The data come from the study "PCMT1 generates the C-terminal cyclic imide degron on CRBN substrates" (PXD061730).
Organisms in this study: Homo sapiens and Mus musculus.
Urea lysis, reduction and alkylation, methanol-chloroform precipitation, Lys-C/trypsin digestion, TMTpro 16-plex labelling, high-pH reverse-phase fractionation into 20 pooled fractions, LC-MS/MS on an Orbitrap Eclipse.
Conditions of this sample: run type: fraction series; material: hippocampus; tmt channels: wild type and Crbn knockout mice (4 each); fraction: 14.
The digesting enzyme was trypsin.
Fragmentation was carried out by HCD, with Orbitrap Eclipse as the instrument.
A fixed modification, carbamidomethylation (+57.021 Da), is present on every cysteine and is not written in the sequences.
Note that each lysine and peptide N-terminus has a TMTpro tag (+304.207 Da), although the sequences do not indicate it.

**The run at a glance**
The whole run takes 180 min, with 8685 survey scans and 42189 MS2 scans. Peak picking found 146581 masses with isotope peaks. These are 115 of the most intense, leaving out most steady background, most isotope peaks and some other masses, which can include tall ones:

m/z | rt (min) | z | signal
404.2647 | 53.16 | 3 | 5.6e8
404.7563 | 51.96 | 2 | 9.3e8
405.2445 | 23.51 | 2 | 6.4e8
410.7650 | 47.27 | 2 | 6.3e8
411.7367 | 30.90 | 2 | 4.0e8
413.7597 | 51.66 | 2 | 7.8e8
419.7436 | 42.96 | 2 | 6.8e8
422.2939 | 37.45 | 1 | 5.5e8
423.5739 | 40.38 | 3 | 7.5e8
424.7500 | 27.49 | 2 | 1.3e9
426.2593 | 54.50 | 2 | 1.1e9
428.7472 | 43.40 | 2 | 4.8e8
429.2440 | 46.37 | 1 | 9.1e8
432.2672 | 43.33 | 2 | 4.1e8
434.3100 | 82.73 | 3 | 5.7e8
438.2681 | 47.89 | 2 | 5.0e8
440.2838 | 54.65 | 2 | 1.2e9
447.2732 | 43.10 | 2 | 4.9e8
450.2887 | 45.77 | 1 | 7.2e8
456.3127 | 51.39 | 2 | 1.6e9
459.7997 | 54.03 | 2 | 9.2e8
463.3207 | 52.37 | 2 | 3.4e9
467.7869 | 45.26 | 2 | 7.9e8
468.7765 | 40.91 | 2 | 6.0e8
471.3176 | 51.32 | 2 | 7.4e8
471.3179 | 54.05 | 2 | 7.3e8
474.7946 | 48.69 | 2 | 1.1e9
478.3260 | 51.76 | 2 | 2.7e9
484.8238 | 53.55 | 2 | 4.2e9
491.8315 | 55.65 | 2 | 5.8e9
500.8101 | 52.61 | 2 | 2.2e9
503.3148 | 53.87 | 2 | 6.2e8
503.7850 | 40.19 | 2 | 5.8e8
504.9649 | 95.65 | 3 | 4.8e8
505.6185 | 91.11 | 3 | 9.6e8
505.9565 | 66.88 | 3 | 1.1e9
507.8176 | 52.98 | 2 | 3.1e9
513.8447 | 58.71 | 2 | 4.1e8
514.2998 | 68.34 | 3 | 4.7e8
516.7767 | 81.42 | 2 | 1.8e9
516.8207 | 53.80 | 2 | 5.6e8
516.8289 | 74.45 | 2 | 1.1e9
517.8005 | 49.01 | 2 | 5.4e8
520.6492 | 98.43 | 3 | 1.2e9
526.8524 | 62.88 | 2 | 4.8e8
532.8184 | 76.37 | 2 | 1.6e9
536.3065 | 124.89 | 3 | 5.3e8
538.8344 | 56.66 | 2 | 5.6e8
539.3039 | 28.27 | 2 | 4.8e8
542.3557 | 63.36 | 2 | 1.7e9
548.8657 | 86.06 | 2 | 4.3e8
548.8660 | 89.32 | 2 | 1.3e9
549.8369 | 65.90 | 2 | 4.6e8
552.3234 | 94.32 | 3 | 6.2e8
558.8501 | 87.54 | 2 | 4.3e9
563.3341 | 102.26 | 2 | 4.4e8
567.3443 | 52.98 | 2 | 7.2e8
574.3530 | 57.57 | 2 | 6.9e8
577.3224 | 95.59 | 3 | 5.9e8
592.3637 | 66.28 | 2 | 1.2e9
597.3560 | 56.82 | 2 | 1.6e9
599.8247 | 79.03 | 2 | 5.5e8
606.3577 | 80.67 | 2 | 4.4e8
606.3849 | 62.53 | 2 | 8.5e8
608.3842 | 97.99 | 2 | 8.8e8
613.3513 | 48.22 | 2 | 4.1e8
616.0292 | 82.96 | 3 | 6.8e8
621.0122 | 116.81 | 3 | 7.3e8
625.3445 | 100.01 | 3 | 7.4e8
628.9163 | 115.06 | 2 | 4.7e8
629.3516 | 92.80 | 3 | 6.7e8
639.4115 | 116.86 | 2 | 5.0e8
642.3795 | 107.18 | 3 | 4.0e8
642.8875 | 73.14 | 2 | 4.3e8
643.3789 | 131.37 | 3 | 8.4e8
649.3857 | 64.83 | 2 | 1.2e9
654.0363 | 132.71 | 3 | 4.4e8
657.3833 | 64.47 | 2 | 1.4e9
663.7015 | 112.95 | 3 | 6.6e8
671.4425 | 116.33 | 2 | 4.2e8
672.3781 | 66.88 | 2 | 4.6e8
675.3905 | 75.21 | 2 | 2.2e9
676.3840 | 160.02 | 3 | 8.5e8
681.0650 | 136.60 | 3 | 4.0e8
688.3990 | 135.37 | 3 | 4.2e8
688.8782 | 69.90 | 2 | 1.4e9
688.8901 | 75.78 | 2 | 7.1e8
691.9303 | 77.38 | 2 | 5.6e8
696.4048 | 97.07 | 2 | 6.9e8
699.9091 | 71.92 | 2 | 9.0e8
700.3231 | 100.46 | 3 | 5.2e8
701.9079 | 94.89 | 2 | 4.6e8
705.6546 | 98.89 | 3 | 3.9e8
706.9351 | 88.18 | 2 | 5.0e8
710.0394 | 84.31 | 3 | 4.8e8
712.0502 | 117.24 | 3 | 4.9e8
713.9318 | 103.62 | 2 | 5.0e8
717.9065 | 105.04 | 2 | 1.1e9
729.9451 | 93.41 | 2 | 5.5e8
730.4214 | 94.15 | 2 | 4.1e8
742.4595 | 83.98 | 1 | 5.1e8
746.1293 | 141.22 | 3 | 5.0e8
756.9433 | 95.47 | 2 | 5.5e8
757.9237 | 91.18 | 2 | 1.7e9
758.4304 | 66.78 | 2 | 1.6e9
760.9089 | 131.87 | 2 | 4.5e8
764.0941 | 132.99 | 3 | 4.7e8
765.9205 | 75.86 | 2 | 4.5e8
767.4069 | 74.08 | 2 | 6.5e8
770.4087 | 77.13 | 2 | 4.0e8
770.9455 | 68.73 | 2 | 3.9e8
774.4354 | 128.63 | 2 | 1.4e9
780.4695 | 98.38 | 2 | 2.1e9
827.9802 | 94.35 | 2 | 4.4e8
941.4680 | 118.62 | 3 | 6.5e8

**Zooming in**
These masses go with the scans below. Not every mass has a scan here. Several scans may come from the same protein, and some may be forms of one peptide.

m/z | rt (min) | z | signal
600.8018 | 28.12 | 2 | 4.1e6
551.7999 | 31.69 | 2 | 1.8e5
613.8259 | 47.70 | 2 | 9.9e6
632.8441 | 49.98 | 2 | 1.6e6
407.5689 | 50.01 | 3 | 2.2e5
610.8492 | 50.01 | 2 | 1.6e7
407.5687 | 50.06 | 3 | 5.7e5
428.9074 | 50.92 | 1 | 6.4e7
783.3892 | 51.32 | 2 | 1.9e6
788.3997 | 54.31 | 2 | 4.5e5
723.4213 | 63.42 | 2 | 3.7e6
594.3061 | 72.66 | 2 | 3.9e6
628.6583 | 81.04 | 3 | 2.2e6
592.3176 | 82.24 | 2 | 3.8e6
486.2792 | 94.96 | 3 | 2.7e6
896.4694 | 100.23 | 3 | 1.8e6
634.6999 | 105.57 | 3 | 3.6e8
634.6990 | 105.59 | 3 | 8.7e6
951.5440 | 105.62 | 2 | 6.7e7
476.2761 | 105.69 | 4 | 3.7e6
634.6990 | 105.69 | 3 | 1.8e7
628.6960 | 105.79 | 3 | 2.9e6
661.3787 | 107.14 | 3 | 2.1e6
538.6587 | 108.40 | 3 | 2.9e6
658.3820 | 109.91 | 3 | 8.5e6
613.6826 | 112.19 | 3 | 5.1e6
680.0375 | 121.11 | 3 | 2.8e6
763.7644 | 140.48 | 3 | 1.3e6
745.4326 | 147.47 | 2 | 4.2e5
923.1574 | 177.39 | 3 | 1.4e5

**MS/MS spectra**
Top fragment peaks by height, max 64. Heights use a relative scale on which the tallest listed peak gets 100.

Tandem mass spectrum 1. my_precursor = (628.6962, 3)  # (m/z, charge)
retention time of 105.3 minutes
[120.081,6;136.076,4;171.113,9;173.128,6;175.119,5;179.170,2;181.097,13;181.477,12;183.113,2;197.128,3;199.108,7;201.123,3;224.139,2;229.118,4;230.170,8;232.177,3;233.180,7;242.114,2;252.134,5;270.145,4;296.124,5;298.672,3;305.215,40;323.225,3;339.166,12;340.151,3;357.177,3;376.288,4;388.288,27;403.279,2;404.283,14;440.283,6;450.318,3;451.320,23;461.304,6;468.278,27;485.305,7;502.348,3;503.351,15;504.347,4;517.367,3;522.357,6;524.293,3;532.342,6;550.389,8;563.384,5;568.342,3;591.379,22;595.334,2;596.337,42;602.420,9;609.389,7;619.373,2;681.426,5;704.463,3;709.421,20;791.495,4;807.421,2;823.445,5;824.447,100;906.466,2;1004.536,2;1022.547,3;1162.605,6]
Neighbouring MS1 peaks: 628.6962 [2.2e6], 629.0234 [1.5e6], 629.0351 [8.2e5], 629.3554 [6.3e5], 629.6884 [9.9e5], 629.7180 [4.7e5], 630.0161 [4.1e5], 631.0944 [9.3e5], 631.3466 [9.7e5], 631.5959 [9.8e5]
Peak assignments: [(136.076, "imm Y"), (171.113, "internal PT-28"), (173.128, "internal SI-28"), (181.097, "internal PT-18"), (183.113, "internal IS(-18.01)"), (199.108, "internal PT"), (201.123, "internal SI"), (229.118, "internal LD"), (252.134, "internal PTA-18"), (270.145, "internal PTA"), (305.215, "cleaved tag"), (357.177, "internal QLD"), (440.283, "a(1)"), (451.320, "y(1)"), (468.278, "b(1)"), (504.347, "y(2)-18"), (522.357, "y(2)"), (568.342, "a(2)"), (591.379, "y(3)"), (596.337, "b(2)"), (681.426, "a(3)"), (704.463, "y(4)"), (709.421, "b(3)"), (791.495, "y(5)"), (807.421, "b(4)-17"), (824.447, "b(4)"), (1004.536, "b(6)-18"), (1022.547, "b(6)"), (1162.605, "b(8)-18")]
Likeliest peptide: YQLDPTASIS(-18.01)AK, probability 55%; alternatively YQLDPTAS(-18.01)ISAK, probability 30%
Source protein: Non-selective voltage-gated ion channel VDAC2 (Vdac2, Q60930)

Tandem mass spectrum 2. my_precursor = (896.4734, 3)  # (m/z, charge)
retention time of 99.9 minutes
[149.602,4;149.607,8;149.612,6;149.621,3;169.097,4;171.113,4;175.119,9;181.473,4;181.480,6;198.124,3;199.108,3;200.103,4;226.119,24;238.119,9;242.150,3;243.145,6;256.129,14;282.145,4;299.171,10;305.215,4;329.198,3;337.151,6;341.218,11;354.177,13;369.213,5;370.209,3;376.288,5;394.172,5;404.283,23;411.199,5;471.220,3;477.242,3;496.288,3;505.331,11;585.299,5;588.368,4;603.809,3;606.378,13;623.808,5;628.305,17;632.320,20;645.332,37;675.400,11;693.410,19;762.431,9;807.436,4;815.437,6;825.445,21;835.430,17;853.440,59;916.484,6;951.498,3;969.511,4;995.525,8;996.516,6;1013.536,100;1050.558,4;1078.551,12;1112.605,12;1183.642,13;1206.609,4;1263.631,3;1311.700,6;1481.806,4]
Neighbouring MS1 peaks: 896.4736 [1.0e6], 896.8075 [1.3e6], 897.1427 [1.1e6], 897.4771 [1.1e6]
Peak assignments: [(169.097, "internal PA"), (171.113, "internal GL"), (175.119, "y(1)"), (198.124, "internal PQ-28"), (199.108, "internal PT"), (200.103, "internal QA"), (226.119, "internal PQ"), (238.119, "internal PTG-18"), (242.150, "internal LQ"), (256.129, "internal PTG"), (299.171, "internal QGL"), (305.215, "cleaved tag"), (354.177, "internal PQQ"), (369.213, "internal AVPT"), (370.209, "internal GLQA"), (376.288, "a(1)"), (404.283, "b(1)"), (411.199, "internal PQQG"), (471.220, "internal PASSQ"), (477.242, "y(4)"), (505.331, "b(2)"), (588.368, "b(3)-18"), (606.378, "b(3)"), (628.305, "y(6)-17"), (645.332, "y(6)"), (675.400, "b(4)-18"), (693.410, "b(4)"), (815.437, "y(8)"), (825.445, "a(5)"), (835.430, "b(5)-18"), (853.440, "b(5)"), (916.484, "y(9)"), (995.525, "y(10)-18"), (996.516, "y(10)-17"), (1013.536, "y(10)"), (1050.558, "a(7)"), (1078.551, "b(7)"), (1112.605, "y(11)"), (1183.642, "y(12)"), (1206.609, "b(8)"), (1263.631, "b(9)"), (1311.700, "y(13)"), (1481.806, "y(15)")]
Likeliest peptide: VTTSCPQQGLQAVPTGIPASSQR, probability 99%
Source protein: Reticulon-4 receptor (Rtn4r, Q99PI8)

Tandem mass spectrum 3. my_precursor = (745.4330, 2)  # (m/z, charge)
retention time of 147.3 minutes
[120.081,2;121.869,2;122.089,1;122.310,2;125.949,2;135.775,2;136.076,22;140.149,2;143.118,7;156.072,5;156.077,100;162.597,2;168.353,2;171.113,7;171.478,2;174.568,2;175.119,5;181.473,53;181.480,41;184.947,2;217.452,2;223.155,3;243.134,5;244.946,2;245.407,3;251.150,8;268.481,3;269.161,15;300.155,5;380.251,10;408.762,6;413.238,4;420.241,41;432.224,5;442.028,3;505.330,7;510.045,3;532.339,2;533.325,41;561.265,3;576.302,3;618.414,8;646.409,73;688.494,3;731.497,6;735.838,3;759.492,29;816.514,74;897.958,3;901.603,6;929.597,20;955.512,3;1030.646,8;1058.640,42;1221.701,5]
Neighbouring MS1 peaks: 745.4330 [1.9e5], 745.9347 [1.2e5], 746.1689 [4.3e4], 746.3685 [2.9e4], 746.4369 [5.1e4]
Peak assignments: [(136.076, "imm Y"), (143.118, "internal LG-28"), (156.077, "y(1)"), (171.113, "internal LG"), (243.134, "internal LE"), (251.150, "y(2)-18"), (269.161, "y(2)"), (300.155, "internal GLE"), (413.238, "internal LGLE"), (420.241, "b(1)"), (432.224, "y(3)"), (505.330, "a(2)"), (533.325, "b(2)"), (561.265, "y(4)"), (618.414, "a(3)"), (646.409, "b(3)"), (731.497, "a(4)"), (759.492, "b(4)"), (816.514, "b(5)"), (901.603, "a(6)"), (929.597, "b(6)"), (1030.646, "a(7)"), (1058.640, "b(7)"), (1221.701, "b(8)")]
Likeliest peptide: DIILGLEYLH, probability 99%
Source protein: Calcium/calmodulin-dependent protein kinase kinase 1 (Camkk1, Q8VBY2)

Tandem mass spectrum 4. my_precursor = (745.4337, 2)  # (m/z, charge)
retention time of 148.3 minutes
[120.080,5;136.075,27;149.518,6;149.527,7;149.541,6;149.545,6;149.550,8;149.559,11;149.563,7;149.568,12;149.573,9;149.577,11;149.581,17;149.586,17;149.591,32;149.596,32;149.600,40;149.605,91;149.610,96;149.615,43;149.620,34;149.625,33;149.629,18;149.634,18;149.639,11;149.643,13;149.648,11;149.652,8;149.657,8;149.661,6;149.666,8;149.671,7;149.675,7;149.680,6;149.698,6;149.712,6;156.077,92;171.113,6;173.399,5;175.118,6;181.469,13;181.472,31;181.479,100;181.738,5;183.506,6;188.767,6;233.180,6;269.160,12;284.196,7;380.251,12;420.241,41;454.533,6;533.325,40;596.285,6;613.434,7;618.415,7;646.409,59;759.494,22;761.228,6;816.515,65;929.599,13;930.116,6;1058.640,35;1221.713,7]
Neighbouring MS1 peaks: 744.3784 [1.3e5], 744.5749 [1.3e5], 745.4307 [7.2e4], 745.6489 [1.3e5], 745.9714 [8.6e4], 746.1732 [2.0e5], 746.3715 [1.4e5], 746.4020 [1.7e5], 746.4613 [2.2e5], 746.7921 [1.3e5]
Same precursor as scan 3. Recurring here: scan 3's b(3), b(4), b(5), b(6), b(7), b(8), y(1) and y(2).
Peak assignments: [(136.075, "imm Y"), (156.077, "y(1)"), (269.160, "y(2)"), (284.196, "internal ILG"), (420.241, "b(1)"), (533.325, "b(2)"), (618.415, "a(3)"), (646.409, "b(3)"), (759.494, "b(4)"), (816.515, "b(5)"), (929.599, "b(6)"), (1058.640, "b(7)"), (1221.713, "b(8)")]
Likeliest peptide: DIILGLEYLH, probability 99%
Source protein: Calcium/calmodulin-dependent protein kinase kinase 1 (Camkk1, Q8VBY2)

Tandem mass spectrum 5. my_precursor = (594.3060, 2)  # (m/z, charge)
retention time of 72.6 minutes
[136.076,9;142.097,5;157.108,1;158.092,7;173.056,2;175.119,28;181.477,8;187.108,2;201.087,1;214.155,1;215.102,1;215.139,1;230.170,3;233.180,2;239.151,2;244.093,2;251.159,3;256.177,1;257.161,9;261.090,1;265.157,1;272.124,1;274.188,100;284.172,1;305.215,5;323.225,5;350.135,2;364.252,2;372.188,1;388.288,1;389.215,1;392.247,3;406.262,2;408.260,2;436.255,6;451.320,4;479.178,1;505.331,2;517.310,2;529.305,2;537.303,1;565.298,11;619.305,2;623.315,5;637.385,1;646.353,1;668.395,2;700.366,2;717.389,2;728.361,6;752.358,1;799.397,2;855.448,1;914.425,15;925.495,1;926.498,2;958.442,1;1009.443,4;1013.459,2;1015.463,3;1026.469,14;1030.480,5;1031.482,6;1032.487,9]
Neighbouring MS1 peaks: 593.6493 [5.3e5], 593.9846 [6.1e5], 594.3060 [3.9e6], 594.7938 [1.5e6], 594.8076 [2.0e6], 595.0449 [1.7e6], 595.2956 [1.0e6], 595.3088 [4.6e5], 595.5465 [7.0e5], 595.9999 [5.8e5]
Peak assignments: [(136.076, "imm Y"), (157.108, "y(1)-18"), (158.092, "y(1)-17"), (175.119, "y(1)"), (187.108, "internal DV-28"), (215.102, "internal DV"), (256.177, "y(2)-18"), (257.161, "y(2)-17"), (274.188, "y(2)"), (305.215, "cleaved tag"), (350.135, "internal YAD"), (372.188, "y(3)-17"), (389.215, "y(3)"), (408.260, "a(1)"), (436.255, "b(1)"), (479.178, "internal EYAD"), (537.303, "a(2)"), (565.298, "b(2)"), (623.315, "y(5)"), (700.366, "a(3)"), (728.361, "b(3)"), (752.358, "y(6)"), (799.397, "b(4)"), (914.425, "b(5)")]
Likeliest peptide: MEYADVR, probability 99%
Source protein: Geranylgeranyl transferase type-2 subunit alpha (Rabggta, Q9JHK4)

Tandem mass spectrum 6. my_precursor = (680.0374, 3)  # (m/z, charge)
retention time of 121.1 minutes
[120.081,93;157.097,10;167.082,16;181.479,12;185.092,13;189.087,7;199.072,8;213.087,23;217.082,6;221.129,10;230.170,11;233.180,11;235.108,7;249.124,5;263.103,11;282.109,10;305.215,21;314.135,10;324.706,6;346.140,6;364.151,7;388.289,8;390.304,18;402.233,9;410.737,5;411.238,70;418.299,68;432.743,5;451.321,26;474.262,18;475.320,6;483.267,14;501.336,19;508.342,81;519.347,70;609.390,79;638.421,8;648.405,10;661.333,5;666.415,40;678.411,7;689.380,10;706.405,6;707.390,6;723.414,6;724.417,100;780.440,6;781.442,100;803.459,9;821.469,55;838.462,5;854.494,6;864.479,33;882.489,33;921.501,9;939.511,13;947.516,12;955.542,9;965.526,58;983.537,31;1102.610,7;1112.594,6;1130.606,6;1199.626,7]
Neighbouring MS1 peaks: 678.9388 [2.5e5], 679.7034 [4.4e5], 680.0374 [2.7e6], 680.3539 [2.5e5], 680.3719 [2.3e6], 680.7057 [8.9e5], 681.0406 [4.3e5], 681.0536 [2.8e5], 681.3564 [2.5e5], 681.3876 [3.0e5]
Peak assignments: [(120.081, "imm F"), (157.097, "internal SP-28"), (167.082, "internal SP-18"), (185.092, "internal SP"), (189.087, "internal DT-28"), (199.072, "internal DT-18"), (213.087, "internal PN(+0.98)"), (217.082, "internal DT"), (221.129, "internal TF-28"), (235.108, "internal FS"), (249.124, "internal TF"), (263.103, "internal FD"), (305.215, "cleaved tag"), (314.135, "internal PN(+0.98)T"), (346.140, "internal TFD-18"), (364.151, "internal TFD"), (390.304, "a(1)"), (402.233, "y(5)-18^2"), (411.238, "y(5)^2"), (418.299, "b(1)"), (451.321, "y(1)"), (501.336, "b(2)-18"), (508.342, "y(2)"), (519.347, "b(2)"), (609.390, "y(3)"), (638.421, "a(3)"), (648.405, "b(3)-18"), (666.415, "b(3)"), (706.405, "y(4)-18"), (707.390, "y(4)-17"), (724.417, "y(4)"), (781.442, "b(4)"), (803.459, "y(5)-18"), (821.469, "y(5)"), (854.494, "a(5)"), (864.479, "b(5)-18"), (882.489, "b(5)"), (955.542, "a(6)"), (965.526, "b(6)-18"), (983.537, "b(6)"), (1102.610, "a(7)"), (1112.594, "b(7)-18"), (1130.606, "b(7)"), (1199.626, "b(8)-18")]
Likeliest peptide: LTFDTTFSPN(+0.98)TGK, probability 99%
Source protein: Non-selective voltage-gated ion channel VDAC2 (Vdac2, Q60930)

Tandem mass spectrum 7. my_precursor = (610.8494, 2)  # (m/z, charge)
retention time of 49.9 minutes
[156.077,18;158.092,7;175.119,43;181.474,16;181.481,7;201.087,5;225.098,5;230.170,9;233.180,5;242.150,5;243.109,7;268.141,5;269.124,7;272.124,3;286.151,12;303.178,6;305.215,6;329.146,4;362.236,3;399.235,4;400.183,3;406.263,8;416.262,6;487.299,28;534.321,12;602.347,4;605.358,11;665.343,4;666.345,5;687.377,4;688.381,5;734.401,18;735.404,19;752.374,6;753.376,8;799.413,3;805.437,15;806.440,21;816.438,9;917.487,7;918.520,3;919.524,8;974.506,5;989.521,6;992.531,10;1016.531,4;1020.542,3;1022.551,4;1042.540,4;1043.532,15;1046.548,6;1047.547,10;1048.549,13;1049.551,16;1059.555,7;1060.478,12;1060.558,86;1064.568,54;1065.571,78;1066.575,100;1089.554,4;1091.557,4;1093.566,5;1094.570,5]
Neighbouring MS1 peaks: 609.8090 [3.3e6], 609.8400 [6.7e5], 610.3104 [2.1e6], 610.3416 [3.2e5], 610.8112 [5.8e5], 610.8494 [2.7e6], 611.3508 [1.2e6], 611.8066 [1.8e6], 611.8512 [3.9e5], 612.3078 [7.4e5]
Peak assignments: [(158.092, "y(1)-17"), (175.119, "y(1)"), (272.124, "internal AEA"), (286.151, "y(2)-17"), (303.178, "y(2)"), (305.215, "cleaved tag"), (329.146, "internal QAE"), (399.235, "y(3)-17"), (400.183, "internal QAEA"), (406.263, "b(1)"), (416.262, "y(3)"), (487.299, "y(4)"), (534.321, "b(2)"), (605.358, "b(3)"), (687.377, "y(6)"), (734.401, "b(4)"), (805.437, "b(5)"), (918.520, "b(6)")]
Likeliest peptide: TQAEALQR, probability 99%
Source protein: Immunity-related GTPase family Q protein (Irgq, Q8VIM9)

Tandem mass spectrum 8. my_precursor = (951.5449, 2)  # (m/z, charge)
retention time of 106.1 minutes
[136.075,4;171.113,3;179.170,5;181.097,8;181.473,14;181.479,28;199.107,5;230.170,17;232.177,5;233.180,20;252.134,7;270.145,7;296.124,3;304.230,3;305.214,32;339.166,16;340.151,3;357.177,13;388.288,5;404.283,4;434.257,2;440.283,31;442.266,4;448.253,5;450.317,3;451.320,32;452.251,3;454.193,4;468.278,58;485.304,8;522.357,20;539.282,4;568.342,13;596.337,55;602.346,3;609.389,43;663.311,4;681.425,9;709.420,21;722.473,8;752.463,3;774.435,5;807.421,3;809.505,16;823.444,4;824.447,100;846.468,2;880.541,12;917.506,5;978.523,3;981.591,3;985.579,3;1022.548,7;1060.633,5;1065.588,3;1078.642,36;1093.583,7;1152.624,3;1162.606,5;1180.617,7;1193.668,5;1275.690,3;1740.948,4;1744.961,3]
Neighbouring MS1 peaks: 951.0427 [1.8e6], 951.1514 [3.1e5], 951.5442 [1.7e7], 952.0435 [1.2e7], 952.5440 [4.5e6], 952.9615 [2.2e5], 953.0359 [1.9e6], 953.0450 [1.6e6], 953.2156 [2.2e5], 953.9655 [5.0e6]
Peak assignments: [(136.075, "imm Y"), (171.113, "internal PT-28"), (181.097, "internal PT-18"), (199.107, "internal PT"), (252.134, "internal PTA-18"), (270.145, "internal PTA"), (305.214, "cleaved tag"), (357.177, "internal QLD"), (440.283, "a(1)"), (451.320, "y(1)"), (468.278, "b(1)"), (522.357, "y(2)"), (568.342, "a(2)"), (596.337, "b(2)"), (609.389, "y(3)"), (681.425, "a(3)"), (709.420, "b(3)"), (722.473, "y(4)"), (807.421, "b(4)-17"), (809.505, "y(5)"), (824.447, "b(4)"), (880.541, "y(6)"), (981.591, "y(7)"), (1022.548, "b(6)"), (1060.633, "y(8)-18"), (1065.588, "a(7)"), (1078.642, "y(8)"), (1093.583, "b(7)"), (1152.624, "a(8)"), (1162.606, "b(8)-18"), (1180.617, "b(8)"), (1193.668, "y(9)"), (1275.690, "b(9)-18")]
Likeliest peptide: YQLDPTASISAK, probability 99%
Source protein: Non-selective voltage-gated ion channel VDAC2 (Vdac2, Q60930)

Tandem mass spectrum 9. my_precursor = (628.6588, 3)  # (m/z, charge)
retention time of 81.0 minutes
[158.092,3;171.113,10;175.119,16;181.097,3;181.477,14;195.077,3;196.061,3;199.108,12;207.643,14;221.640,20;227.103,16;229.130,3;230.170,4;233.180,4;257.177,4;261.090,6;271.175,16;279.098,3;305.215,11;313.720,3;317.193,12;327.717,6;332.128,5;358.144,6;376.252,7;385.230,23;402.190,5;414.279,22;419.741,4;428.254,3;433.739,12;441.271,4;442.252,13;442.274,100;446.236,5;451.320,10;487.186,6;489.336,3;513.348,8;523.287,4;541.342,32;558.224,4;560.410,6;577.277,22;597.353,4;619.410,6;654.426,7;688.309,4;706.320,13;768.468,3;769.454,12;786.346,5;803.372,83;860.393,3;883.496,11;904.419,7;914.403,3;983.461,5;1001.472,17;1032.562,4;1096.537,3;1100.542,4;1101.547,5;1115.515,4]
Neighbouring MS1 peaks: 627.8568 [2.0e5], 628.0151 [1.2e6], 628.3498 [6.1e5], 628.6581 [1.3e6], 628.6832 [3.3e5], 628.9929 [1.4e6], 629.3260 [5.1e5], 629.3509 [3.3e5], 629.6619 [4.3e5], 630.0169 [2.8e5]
Peak assignments: [(158.092, "y(1)-17"), (171.113, "internal PT-28"), (175.119, "y(1)"), (181.097, "internal PT-18"), (199.108, "internal PT"), (221.640, "b(1)^2"), (227.103, "internal PE"), (229.130, "y(2)-17"), (261.090, "internal EM"), (271.175, "b(2)^2"), (305.215, "cleaved tag"), (317.193, "y(3)"), (327.717, "b(3)^2"), (332.128, "internal MEA"), (358.144, "internal PEM"), (385.230, "b(4)^2"), (402.190, "y(7)^2"), (414.279, "a(1)"), (433.739, "b(5)-17^2"), (442.252, "b(5)^2"), (442.274, "b(1)"), (446.236, "y(4)"), (487.186, "internal PEME"), (513.348, "a(2)"), (541.342, "b(2)"), (558.224, "internal PEMEA"), (577.277, "y(5)"), (654.426, "b(3)"), (688.309, "y(6)-18"), (706.320, "y(6)"), (769.454, "b(4)"), (786.346, "y(7)-17"), (803.372, "y(7)"), (883.496, "b(5)"), (904.419, "y(8)"), (983.461, "y(9)-18"), (1001.472, "y(9)"), (1115.515, "y(10)")]
Likeliest peptide: HVLDNPTPEMEAAR, probability 99%
Source protein: SLAIN motif-containing protein 1 (Slain1, Q68FF7)

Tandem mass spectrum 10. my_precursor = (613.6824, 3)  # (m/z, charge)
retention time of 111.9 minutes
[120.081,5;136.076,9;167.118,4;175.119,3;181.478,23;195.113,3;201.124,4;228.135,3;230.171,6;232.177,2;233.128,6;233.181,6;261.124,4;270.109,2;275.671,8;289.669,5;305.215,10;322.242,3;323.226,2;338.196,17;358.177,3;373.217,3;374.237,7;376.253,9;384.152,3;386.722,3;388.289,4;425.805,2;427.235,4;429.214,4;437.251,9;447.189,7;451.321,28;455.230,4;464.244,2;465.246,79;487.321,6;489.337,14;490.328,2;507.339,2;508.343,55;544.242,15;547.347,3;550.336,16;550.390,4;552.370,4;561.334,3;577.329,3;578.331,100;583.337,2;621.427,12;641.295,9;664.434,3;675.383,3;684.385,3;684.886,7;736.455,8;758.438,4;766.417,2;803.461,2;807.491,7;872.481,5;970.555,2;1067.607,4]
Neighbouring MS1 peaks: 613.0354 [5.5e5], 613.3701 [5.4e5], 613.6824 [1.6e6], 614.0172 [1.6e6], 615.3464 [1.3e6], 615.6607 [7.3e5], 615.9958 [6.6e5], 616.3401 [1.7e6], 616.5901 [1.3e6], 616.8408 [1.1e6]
Peak assignments: [(136.076, "imm Y"), (167.118, "internal PP-28"), (195.113, "internal PP"), (233.128, "internal PY-28"), (261.124, "internal PY"), (305.215, "cleaved tag"), (358.177, "internal PPY"), (429.214, "internal PPYA"), (437.251, "a(1)"), (447.189, "internal PYAD"), (451.321, "y(1)"), (455.230, "internal PPPY"), (465.246, "b(1)"), (508.343, "y(2)"), (544.242, "internal PPYAD"), (550.336, "a(2)"), (578.331, "b(2)"), (621.427, "y(3)"), (641.295, "internal PPPYAD"), (675.383, "b(3)"), (736.455, "y(4)"), (807.491, "y(5)"), (970.555, "y(6)"), (1067.607, "y(7)")]
Likeliest peptide: CIPPPYADLGK, probability 99%
Source protein: Non-selective voltage-gated ion channel VDAC2 (Vdac2, Q60930)

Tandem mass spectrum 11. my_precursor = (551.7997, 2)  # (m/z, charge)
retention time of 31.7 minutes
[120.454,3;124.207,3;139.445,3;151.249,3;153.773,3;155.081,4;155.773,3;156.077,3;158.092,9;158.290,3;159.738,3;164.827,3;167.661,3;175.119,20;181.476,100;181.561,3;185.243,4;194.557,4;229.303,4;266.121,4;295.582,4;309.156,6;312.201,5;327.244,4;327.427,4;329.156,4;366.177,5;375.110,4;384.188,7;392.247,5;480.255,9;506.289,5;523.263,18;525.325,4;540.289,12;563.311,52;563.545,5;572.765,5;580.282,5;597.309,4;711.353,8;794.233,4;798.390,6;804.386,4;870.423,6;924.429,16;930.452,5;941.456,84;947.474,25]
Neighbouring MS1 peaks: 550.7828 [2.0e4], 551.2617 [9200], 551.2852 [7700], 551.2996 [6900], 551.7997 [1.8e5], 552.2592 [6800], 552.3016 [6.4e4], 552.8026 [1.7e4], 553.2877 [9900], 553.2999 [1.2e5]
Peak assignments: [(158.092, "y(1)-17"), (175.119, "y(1)"), (309.156, "internal PPN"), (329.156, "y(3)-17"), (366.177, "internal GPPN"), (392.247, "b(1)"), (506.289, "b(3)"), (523.263, "y(5)-17"), (540.289, "y(5)"), (563.311, "b(4)"), (580.282, "y(6)-17"), (597.309, "y(6)"), (711.353, "y(8)")]
Likeliest peptide: SGGGPPNGR, probability 95%
Source protein: Serine/threonine-protein phosphatase 1 regulatory subunit 10 (Ppp1r10, Q80W00)

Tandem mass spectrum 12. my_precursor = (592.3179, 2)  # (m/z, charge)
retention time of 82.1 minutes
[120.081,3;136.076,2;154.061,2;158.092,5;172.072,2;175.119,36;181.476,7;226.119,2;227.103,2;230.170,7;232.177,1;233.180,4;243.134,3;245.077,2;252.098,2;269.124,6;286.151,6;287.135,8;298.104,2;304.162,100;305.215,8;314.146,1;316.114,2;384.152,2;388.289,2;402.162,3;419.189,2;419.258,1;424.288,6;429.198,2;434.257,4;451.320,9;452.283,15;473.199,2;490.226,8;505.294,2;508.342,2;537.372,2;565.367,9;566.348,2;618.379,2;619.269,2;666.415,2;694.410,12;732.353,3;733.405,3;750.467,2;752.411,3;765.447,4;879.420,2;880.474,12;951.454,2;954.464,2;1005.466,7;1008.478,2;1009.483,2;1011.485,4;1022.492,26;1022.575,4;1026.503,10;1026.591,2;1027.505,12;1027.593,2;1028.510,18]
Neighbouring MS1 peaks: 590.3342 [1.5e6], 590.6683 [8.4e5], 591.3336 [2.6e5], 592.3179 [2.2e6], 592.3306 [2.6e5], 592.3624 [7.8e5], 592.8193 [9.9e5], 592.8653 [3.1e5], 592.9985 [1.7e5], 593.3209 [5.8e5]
Peak assignments: [(120.081, "imm F"), (158.092, "y(1)-17"), (175.119, "y(1)"), (243.134, "internal LE"), (245.077, "internal DE"), (286.151, "y(2)-18"), (287.135, "y(2)-17"), (298.104, "internal EAD-18"), (304.162, "y(2)"), (305.215, "cleaved tag"), (316.114, "internal EAD"), (402.162, "y(3)-17"), (419.189, "y(3)"), (424.288, "a(1)"), (429.198, "internal LEAD"), (452.283, "b(1)"), (473.199, "y(4)-17"), (490.226, "y(4)"), (537.372, "a(2)"), (565.367, "b(2)"), (619.269, "y(5)"), (666.415, "a(3)"), (694.410, "b(3)"), (732.353, "y(6)"), (765.447, "b(4)"), (880.474, "b(5)")]
Likeliest peptide: FLEADER, probability 99%
Source protein: Geranylgeranyl transferase type-2 subunit alpha (Rabggta, Q9JHK4)

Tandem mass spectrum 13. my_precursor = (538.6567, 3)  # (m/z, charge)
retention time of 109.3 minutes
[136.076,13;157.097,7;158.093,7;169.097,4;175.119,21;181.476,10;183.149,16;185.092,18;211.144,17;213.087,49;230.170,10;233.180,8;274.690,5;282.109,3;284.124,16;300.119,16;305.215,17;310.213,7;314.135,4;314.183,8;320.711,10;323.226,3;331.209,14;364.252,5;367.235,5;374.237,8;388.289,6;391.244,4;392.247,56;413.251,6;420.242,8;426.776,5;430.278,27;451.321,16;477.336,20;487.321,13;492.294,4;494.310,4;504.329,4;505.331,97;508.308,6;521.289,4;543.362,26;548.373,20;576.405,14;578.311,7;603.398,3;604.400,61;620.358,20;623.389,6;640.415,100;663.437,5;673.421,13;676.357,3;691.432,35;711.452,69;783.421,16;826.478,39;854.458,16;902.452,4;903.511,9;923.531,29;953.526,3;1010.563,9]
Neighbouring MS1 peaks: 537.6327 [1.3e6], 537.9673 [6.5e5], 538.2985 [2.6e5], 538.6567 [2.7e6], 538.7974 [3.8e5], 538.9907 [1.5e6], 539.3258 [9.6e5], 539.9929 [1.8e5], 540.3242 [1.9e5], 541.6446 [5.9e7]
Peak assignments: [(157.097, "internal VG"), (158.093, "y(1)-17"), (169.097, "internal AP"), (175.119, "y(1)"), (183.149, "internal PL-28"), (185.092, "internal SP"), (211.144, "internal PL"), (213.087, "internal PD"), (282.109, "internal SPD-18"), (284.124, "internal PDA"), (300.119, "internal SPD"), (305.215, "cleaved tag"), (310.213, "internal PLV"), (314.183, "y(3)-17"), (320.711, "y(6)^2"), (331.209, "y(3)"), (364.252, "a(1)"), (367.235, "internal PLVG"), (392.247, "b(1)"), (413.251, "y(4)-17"), (430.278, "y(4)"), (477.336, "a(2)"), (487.321, "b(2)-18"), (505.331, "b(2)"), (543.362, "y(5)"), (576.405, "a(3)"), (604.400, "b(3)"), (623.389, "y(6)-17"), (640.415, "y(6)"), (663.437, "a(4)"), (673.421, "b(4)-18"), (691.432, "b(4)"), (711.452, "y(7)"), (826.478, "y(8)"), (903.511, "b(6)"), (923.531, "y(9)"), (1010.563, "y(10)")]
Likeliest peptide: SLVSPDAPLVGVR, probability 99%
Source protein: Immunity-related GTPase family Q protein (Irgq, Q8VIM9)

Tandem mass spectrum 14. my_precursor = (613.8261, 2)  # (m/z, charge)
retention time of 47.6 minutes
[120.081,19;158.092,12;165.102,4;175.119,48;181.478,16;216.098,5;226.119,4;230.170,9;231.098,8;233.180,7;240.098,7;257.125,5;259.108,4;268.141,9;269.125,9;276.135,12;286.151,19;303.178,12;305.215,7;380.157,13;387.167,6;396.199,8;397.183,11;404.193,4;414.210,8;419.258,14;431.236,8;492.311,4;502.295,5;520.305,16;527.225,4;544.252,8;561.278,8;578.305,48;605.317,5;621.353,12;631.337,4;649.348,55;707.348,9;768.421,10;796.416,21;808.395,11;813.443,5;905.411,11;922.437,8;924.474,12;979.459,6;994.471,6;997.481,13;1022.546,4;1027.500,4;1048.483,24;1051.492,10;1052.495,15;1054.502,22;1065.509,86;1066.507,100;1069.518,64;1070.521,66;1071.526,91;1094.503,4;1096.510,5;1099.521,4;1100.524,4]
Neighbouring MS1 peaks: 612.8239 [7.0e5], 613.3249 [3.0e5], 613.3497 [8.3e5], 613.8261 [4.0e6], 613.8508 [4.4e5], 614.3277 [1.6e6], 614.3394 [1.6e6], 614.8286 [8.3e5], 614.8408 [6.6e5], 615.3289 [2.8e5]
Peak assignments: [(120.081, "imm F"), (158.092, "y(1)-17"), (175.119, "y(1)"), (286.151, "y(2)-17"), (303.178, "y(2)"), (305.215, "cleaved tag"), (404.193, "internal FQQ"), (414.210, "y(3)-17"), (419.258, "b(1)"), (431.236, "y(3)"), (492.311, "a(2)"), (502.295, "b(2)-18"), (520.305, "b(2)"), (561.278, "y(4)-17"), (578.305, "y(4)"), (605.317, "precursor-17^2"), (621.353, "a(3)"), (631.337, "b(3)-18"), (649.348, "b(3)"), (707.348, "y(5)"), (768.421, "a(4)"), (796.416, "b(4)"), (808.395, "y(6)"), (924.474, "b(5)")]
Likeliest peptide: NTEFQQR, probability 99%
Source protein: R3H domain-containing protein 2 (R3hdm2, Q80TM6)

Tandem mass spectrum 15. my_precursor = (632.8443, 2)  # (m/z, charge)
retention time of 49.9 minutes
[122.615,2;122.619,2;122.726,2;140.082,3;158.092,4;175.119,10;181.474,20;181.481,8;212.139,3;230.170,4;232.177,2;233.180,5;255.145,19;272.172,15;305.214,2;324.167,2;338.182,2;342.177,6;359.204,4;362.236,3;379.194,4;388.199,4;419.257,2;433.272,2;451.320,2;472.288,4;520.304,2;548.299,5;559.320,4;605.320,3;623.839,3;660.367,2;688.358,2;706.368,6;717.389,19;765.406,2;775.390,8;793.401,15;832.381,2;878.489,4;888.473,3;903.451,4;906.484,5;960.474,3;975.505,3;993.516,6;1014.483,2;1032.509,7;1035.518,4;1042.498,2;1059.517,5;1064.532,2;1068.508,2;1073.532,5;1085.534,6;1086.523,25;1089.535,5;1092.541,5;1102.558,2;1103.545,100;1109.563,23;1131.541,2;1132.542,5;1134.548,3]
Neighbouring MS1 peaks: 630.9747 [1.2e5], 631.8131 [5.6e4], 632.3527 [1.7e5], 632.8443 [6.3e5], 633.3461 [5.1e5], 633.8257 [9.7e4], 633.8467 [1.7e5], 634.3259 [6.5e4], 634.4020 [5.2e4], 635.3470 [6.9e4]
Peak assignments: [(158.092, "y(1)-17"), (175.119, "y(1)"), (255.145, "y(2)-17"), (272.172, "y(2)"), (305.214, "cleaved tag"), (342.177, "y(3)-17"), (359.204, "y(3)"), (362.236, "b(1)"), (419.257, "b(2)"), (472.288, "y(4)"), (520.304, "a(3)"), (548.299, "b(3)"), (559.320, "y(5)"), (605.320, "b(4)"), (623.839, "precursor-18^2"), (660.367, "y(6)"), (688.358, "b(5)-18"), (706.368, "b(5)"), (717.389, "y(7)"), (765.406, "a(6)"), (775.390, "b(6)-18"), (793.401, "b(6)"), (878.489, "a(7)"), (888.473, "b(7)-18"), (903.451, "y(9)"), (906.484, "b(7)"), (975.505, "b(8)-18"), (993.516, "b(8)")]
Likeliest peptide: GGEGTSLSPR, probability 99%
Source protein: Rho guanine nucleotide exchange factor 40 (Arhgef40, Q3UPH7)

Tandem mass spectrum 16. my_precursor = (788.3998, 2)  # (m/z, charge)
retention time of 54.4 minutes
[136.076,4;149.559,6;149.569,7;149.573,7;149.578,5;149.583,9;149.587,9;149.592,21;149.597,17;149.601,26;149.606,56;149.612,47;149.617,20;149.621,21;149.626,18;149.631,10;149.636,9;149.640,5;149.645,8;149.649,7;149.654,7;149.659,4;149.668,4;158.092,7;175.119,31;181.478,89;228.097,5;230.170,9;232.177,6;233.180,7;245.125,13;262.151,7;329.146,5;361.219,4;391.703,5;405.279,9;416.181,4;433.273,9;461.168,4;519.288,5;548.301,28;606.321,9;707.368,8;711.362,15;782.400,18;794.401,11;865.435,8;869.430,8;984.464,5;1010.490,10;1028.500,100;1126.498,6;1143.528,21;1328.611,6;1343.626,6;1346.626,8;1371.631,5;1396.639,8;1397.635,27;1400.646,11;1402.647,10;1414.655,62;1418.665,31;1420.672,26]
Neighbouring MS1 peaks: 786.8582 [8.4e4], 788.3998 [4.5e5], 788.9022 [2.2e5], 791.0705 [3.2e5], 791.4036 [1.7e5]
Peak assignments: [(136.076, "imm Y"), (158.092, "y(1)-17"), (175.119, "y(1)"), (245.125, "y(2)-17"), (262.151, "y(2)"), (361.219, "y(3)"), (405.279, "a(1)"), (433.273, "b(1)"), (519.288, "y(5)"), (548.301, "b(2)"), (606.321, "y(6)"), (707.368, "y(7)"), (711.362, "b(3)"), (782.400, "b(4)"), (794.401, "y(8)"), (865.435, "y(9)"), (869.430, "b(5)"), (1010.490, "y(10)-18"), (1028.500, "y(10)"), (1126.498, "y(11)-17"), (1143.528, "y(11)")]
Likeliest peptide: QDYASTSASVSR, probability 99%
Source protein: SLAIN motif-containing protein 1 (Slain1, Q68FF7)

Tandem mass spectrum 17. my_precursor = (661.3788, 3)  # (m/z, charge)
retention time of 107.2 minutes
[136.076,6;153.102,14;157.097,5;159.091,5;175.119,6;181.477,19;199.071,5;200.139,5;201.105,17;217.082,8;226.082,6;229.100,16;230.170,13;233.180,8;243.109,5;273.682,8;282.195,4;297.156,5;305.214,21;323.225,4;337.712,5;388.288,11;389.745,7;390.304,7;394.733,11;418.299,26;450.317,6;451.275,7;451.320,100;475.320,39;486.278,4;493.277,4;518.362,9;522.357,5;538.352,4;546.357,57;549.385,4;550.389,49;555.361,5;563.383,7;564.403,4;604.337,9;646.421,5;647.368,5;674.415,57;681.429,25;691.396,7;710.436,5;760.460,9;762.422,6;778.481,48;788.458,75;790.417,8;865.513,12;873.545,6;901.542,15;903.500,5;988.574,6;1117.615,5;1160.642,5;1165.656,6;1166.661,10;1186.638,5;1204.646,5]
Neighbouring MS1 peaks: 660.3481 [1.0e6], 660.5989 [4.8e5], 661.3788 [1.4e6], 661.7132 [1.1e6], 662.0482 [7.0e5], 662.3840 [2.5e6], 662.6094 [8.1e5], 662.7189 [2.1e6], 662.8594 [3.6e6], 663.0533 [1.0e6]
Peak assignments: [(199.071, "internal SE-18"), (201.105, "internal PM-28"), (217.082, "internal SE"), (229.100, "internal PM"), (243.109, "internal QN"), (305.214, "cleaved tag"), (389.745, "y(4)^2"), (390.304, "a(1)"), (418.299, "b(1)"), (451.320, "y(1)"), (475.320, "b(2)"), (518.362, "a(3)"), (546.357, "b(3)"), (550.389, "y(2)"), (646.421, "a(4)"), (674.415, "b(4)"), (681.429, "y(3)"), (760.460, "a(5)"), (778.481, "y(4)"), (788.458, "b(5)"), (865.513, "y(5)"), (873.545, "a(6)"), (901.542, "b(6)"), (988.574, "b(7)"), (1117.615, "b(8)"), (1186.638, "b(9)-18"), (1204.646, "b(9)")]
Likeliest peptide: LGAQNLSESPMVK, probability 99%
Source protein: Parkinson disease protein 7 homolog (Park7, Q99LX0)

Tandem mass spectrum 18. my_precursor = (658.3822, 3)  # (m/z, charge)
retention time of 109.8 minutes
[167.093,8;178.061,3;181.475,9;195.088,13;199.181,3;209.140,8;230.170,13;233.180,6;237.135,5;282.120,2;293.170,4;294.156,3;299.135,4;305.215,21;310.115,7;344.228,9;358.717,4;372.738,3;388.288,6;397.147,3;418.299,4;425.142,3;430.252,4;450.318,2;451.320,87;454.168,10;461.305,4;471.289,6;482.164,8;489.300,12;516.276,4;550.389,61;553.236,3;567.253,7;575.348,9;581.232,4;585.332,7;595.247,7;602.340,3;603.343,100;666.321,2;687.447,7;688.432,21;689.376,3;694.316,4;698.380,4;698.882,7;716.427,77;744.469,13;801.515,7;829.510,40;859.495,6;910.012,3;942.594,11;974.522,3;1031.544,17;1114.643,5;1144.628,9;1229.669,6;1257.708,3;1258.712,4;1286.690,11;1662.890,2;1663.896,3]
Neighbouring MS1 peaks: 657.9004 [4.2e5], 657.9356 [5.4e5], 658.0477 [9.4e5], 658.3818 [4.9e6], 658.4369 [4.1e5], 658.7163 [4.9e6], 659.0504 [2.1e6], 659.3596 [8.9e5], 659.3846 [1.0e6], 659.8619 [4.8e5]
Peak assignments: [(167.093, "internal GH-28"), (195.088, "internal GH"), (209.140, "internal HV-28"), (237.135, "internal HV"), (294.156, "internal GHV"), (305.215, "cleaved tag"), (310.115, "internal DGH"), (344.228, "y(3)^2"), (372.738, "y(4)^2"), (425.142, "internal DDGH"), (430.252, "y(5)^2"), (451.320, "y(1)"), (461.305, "a(2)"), (471.289, "b(2)-18"), (489.300, "b(2)"), (516.276, "y(7)^2"), (550.389, "y(2)"), (575.348, "a(3)"), (585.332, "b(3)-18"), (603.343, "b(3)"), (687.447, "y(3)"), (688.432, "a(4)"), (716.427, "b(4)"), (744.469, "y(4)"), (801.515, "a(5)"), (829.510, "b(5)"), (859.495, "y(5)"), (942.594, "b(6)"), (974.522, "y(6)"), (1031.544, "y(7)"), (1114.643, "b(8)"), (1144.628, "y(8)"), (1229.669, "b(9)"), (1257.708, "y(9)"), (1258.712, "y(9) iso1"), (1286.690, "b(10)")]
Likeliest peptide: PSNLLLGDDGHVK, probability 99%
Source protein: Calcium/calmodulin-dependent protein kinase kinase 1 (Camkk1, Q8VBY2)

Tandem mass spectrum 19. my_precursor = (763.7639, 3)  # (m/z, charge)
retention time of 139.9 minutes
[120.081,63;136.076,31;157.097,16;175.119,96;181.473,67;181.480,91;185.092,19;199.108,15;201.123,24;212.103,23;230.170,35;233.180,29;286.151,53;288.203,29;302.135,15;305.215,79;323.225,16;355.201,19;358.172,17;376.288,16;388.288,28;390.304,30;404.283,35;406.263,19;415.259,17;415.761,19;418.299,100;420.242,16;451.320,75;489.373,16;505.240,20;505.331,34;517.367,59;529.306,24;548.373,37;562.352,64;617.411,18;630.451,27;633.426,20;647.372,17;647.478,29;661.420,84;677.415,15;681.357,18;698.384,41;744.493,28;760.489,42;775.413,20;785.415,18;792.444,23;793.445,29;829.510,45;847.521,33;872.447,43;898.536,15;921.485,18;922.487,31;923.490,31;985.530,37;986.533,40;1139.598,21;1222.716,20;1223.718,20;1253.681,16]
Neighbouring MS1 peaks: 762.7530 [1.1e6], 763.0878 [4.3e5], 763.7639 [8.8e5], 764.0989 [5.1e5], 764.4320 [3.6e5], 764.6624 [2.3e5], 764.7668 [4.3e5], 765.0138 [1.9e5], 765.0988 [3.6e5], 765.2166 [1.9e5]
Peak assignments: no assignments
Likeliest peptide: no confident match

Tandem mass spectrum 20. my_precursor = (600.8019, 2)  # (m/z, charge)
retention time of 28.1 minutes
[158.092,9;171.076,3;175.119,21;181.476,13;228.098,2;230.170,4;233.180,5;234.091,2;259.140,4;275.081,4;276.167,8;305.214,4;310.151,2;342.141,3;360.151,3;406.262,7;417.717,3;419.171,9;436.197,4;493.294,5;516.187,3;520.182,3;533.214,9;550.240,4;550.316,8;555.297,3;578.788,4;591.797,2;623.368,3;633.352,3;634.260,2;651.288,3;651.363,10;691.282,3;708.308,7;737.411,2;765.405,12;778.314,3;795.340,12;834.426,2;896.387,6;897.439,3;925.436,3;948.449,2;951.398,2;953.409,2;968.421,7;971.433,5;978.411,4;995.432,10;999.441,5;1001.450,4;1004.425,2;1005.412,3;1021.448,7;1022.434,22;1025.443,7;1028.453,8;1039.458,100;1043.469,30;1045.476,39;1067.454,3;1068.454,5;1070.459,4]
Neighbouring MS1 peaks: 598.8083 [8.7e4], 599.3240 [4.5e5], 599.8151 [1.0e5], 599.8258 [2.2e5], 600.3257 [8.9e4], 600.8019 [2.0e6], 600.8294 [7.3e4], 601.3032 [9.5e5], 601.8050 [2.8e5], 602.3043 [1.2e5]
Peak assignments: [(158.092, "y(1)-17"), (175.119, "y(1)"), (259.140, "y(2)-17"), (276.167, "y(2)"), (305.214, "cleaved tag"), (360.151, "internal SGTN"), (406.262, "b(1)"), (419.171, "y(3)-17"), (436.197, "y(3)"), (493.294, "b(2)"), (533.214, "y(4)-17"), (550.240, "y(4)"), (550.316, "b(3)"), (591.797, "precursor-18^2"), (623.368, "a(4)"), (633.352, "b(4)-18"), (634.260, "y(5)-17"), (651.288, "y(5)"), (651.363, "b(4)"), (691.282, "y(6)-17"), (708.308, "y(6)"), (737.411, "a(5)"), (765.405, "b(5)"), (778.314, "y(7)-17"), (795.340, "y(7)"), (897.439, "a(6)"), (925.436, "b(6)")]
Likeliest peptide: TSGTNCTR, probability 99%
Source protein: Non-selective voltage-gated ion channel VDAC2 (Vdac2, Q60930)

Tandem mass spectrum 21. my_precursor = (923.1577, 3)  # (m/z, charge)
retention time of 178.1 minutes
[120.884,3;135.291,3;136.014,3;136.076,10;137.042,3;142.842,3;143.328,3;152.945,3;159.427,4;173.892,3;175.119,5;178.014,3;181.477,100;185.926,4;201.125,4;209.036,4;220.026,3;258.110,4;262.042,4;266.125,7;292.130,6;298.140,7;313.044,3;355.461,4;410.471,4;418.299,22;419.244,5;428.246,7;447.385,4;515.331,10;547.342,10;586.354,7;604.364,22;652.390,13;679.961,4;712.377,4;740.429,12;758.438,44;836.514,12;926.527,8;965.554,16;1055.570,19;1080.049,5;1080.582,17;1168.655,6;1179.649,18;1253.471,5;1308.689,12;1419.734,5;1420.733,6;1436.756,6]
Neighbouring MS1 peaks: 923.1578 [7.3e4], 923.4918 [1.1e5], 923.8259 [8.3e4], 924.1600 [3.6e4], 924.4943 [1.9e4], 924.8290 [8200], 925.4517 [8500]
Peak assignments: [(136.076, "imm Y"), (175.119, "y(1)"), (258.110, "internal QE"), (266.125, "internal HQ"), (292.130, "internal YQ"), (298.140, "internal PAE"), (418.299, "b(1)"), (515.331, "y(4)"), (547.342, "b(2)"), (586.354, "b(3)-18"), (604.364, "b(3)"), (652.390, "y(5)"), (740.429, "b(5)-18"), (758.438, "b(5)"), (836.514, "y(7)"), (926.527, "b(7)"), (965.554, "y(8)"), (1055.570, "b(8)"), (1080.582, "y(9)"), (1168.655, "b(9)"), (1179.649, "y(10)"), (1308.689, "y(11)"), (1419.734, "y(12)-17"), (1420.733, "y(12)-17 iso1"), (1436.756, "y(12)")]
Likeliest peptide: LEGPGPAELYQEVDEAIHQLVR, probability 99%
Source protein: Rho guanine nucleotide exchange factor 40 (Arhgef40, Q3UPH7)

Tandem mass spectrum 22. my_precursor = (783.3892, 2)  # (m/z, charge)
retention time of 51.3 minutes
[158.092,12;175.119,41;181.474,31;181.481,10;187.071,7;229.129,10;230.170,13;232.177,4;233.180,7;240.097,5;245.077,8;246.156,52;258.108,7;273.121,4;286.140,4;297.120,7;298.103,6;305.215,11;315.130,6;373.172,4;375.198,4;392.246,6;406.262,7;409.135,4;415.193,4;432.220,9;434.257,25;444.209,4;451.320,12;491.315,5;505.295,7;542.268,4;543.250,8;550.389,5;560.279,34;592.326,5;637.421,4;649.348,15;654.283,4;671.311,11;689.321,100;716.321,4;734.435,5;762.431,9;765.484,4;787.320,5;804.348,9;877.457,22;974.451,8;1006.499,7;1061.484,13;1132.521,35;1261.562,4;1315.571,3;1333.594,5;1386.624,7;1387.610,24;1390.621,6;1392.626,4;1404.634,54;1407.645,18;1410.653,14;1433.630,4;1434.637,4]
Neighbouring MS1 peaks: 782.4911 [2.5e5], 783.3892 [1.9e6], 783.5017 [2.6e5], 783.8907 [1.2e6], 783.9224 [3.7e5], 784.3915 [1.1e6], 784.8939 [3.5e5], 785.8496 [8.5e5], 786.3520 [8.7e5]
Peak assignments: [(158.092, "y(1)-17"), (175.119, "y(1)"), (187.071, "internal GE"), (229.129, "y(2)-17"), (240.097, "internal EQ-18"), (245.077, "internal DE"), (246.156, "y(2)"), (258.108, "internal EQ"), (286.140, "internal GLD"), (297.120, "internal EQG-18"), (305.215, "cleaved tag"), (315.130, "internal EQG"), (373.172, "internal SGLD"), (375.198, "y(3)"), (406.262, "a(1)"), (415.193, "y(4)-17"), (432.220, "y(4)"), (434.257, "b(1)"), (505.295, "b(2)"), (542.268, "y(5)-18"), (543.250, "y(5)-17"), (560.279, "y(5)"), (592.326, "b(3)"), (649.348, "b(4)"), (671.311, "y(6)-18"), (689.321, "y(6)"), (734.435, "a(5)"), (762.431, "b(5)"), (787.320, "y(7)-17"), (804.348, "y(7)"), (877.457, "b(6)"), (974.451, "y(9)"), (1006.499, "b(7)"), (1061.484, "y(10)"), (1132.521, "y(11)")]
Likeliest peptide: EASGLDEQGEAR, probability 99%
Source protein: Cell adhesion molecule 4 (Cadm4, Q8R464)

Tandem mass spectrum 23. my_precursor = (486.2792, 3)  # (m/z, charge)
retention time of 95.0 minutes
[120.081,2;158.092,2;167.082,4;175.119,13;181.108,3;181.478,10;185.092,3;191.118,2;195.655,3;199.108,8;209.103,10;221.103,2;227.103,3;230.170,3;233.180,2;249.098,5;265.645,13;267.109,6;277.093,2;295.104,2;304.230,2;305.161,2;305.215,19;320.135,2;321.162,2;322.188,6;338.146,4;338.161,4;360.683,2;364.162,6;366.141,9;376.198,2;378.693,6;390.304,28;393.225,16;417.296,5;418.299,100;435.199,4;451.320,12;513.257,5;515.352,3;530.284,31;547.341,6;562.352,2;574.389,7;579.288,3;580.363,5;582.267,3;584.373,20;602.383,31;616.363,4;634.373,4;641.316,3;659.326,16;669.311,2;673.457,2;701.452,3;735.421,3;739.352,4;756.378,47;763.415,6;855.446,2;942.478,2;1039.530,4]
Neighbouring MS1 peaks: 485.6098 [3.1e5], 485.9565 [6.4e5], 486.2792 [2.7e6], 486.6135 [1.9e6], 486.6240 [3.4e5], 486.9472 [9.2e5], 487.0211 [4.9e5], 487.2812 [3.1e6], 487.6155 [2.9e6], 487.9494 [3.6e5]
Peak assignments: [(120.081, "imm F"), (158.092, "y(1)-17"), (167.082, "internal PS-18"), (175.119, "y(1)"), (181.108, "internal HA-28"), (185.092, "internal PS"), (199.108, "internal PE-28"), (209.103, "internal HA"), (227.103, "internal PE"), (249.098, "internal EH-18"), (265.645, "y(4)^2"), (267.109, "internal EH"), (305.161, "y(2)-17"), (305.215, "cleaved tag"), (320.135, "internal EHA-18"), (321.162, "y(5)-18^2"), (322.188, "y(2)"), (338.146, "internal EHA"), (364.162, "internal PEH"), (376.198, "y(3)-17"), (378.693, "y(6)^2"), (390.304, "a(1)"), (393.225, "y(3)"), (418.299, "b(1)"), (435.199, "internal PEHA"), (513.257, "y(4)-17"), (515.352, "b(2)"), (530.284, "y(4)"), (574.389, "a(3)"), (582.267, "internal PEHAF"), (584.373, "b(3)-18"), (602.383, "b(3)"), (641.316, "y(5)-18"), (659.326, "y(5)"), (673.457, "a(4)"), (701.452, "b(4)"), (739.352, "y(6)-17"), (756.378, "y(6)"), (855.446, "y(7)"), (942.478, "y(8)"), (1039.530, "y(9)")]
Likeliest peptide: IPSVPEHAFR, probability 99%
Source protein: Reticulon-4 receptor (Rtn4r, Q99PI8)

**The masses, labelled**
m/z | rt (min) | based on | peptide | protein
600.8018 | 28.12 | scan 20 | TSGTNCTR | Vdac2
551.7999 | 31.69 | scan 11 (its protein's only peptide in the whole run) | SGGGPPNGR | Ppp1r10 (rests on one peptide)
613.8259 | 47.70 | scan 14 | NTEFQQR | R3hdm2
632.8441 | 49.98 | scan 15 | GGEGTSLSPR | Arhgef40
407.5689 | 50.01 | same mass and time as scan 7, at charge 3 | TQAEALQR | Irgq
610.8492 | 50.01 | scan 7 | TQAEALQR | Irgq
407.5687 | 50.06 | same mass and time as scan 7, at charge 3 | TQAEALQR | Irgq
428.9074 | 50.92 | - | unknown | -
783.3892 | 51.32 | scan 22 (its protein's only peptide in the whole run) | EASGLDEQGEAR | Cadm4 (rests on one peptide)
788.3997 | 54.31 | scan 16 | QDYASTSASVSR | Slain1
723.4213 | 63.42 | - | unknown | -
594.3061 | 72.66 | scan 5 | MEYADVR | Rabggta
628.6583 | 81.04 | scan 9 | HVLDNPTPEMEAAR | Slain1
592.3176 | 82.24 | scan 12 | FLEADER | Rabggta
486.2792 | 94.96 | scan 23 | IPSVPEHAFR | Rtn4r
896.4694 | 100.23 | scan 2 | VTTSCPQQGLQAVPTGIPASSQR | Rtn4r
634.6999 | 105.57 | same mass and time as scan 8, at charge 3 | YQLDPTASISAK | Vdac2
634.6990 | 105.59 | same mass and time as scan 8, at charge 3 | YQLDPTASISAK | Vdac2
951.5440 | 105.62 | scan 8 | YQLDPTASISAK | Vdac2
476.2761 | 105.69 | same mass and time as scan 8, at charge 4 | YQLDPTASISAK | Vdac2
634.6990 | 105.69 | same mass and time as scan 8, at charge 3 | YQLDPTASISAK | Vdac2
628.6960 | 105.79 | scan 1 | YQLDPTASIS(-18.01)AK (site uncertain) | Vdac2
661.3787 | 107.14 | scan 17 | LGAQNLSESPMVK | Park7
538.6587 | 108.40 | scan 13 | SLVSPDAPLVGVR | Irgq
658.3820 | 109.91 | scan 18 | PSNLLLGDDGHVK | Camkk1
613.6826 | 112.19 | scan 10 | CIPPPYADLGK | Vdac2
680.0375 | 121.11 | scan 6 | LTFDTTFSPN(+0.98)TGK | Vdac2
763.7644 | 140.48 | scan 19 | unknown | -
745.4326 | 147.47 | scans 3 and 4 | DIILGLEYLH | Camkk1
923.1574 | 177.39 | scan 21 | LEGPGPAELYQEVDEAIHQLVR | Arhgef40

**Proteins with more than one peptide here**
- Scans 1, 6, 8, 10 and 20: 4 peptides of Non-selective voltage-gated ion channel VDAC2 (Vdac2, Q60930). These scans cover residues 14-24, 109-121, 223-230 and 237-248 of its 295 residues.
- Scans 2 and 23: 2 peptides of Reticulon-4 receptor (Rtn4r, Q99PI8). These scans cover residues 39-61 and 190-199 of its 473 residues.
- Scans 3, 4 and 18: 2 peptides of Calcium/calmodulin-dependent protein kinase kinase 1 (Camkk1, Q8VBY2). These scans cover residues 258-267 and 278-290 of its 505 residues.
- Scans 5 and 12: 2 peptides of Geranylgeranyl transferase type-2 subunit alpha (Rabggta, Q9JHK4). These scans cover residues 135-141 and 438-444 of its 567 residues.
- Scans 7 and 13: 2 peptides of Immunity-related GTPase family Q protein (Irgq, Q8VIM9). These scans cover residues 170-177 and 316-328 of its 583 residues.
- Scans 9 and 16: 2 peptides of SLAIN motif-containing protein 1 (Slain1, Q68FF7). These scans cover residues 209-222 and 285-296 of its 579 residues.
- Scans 15 and 21: 2 peptides of Rho guanine nucleotide exchange factor 40 (Arhgef40, Q3UPH7). These scans cover residues 390-399 and 748-769 of its 1517 residues.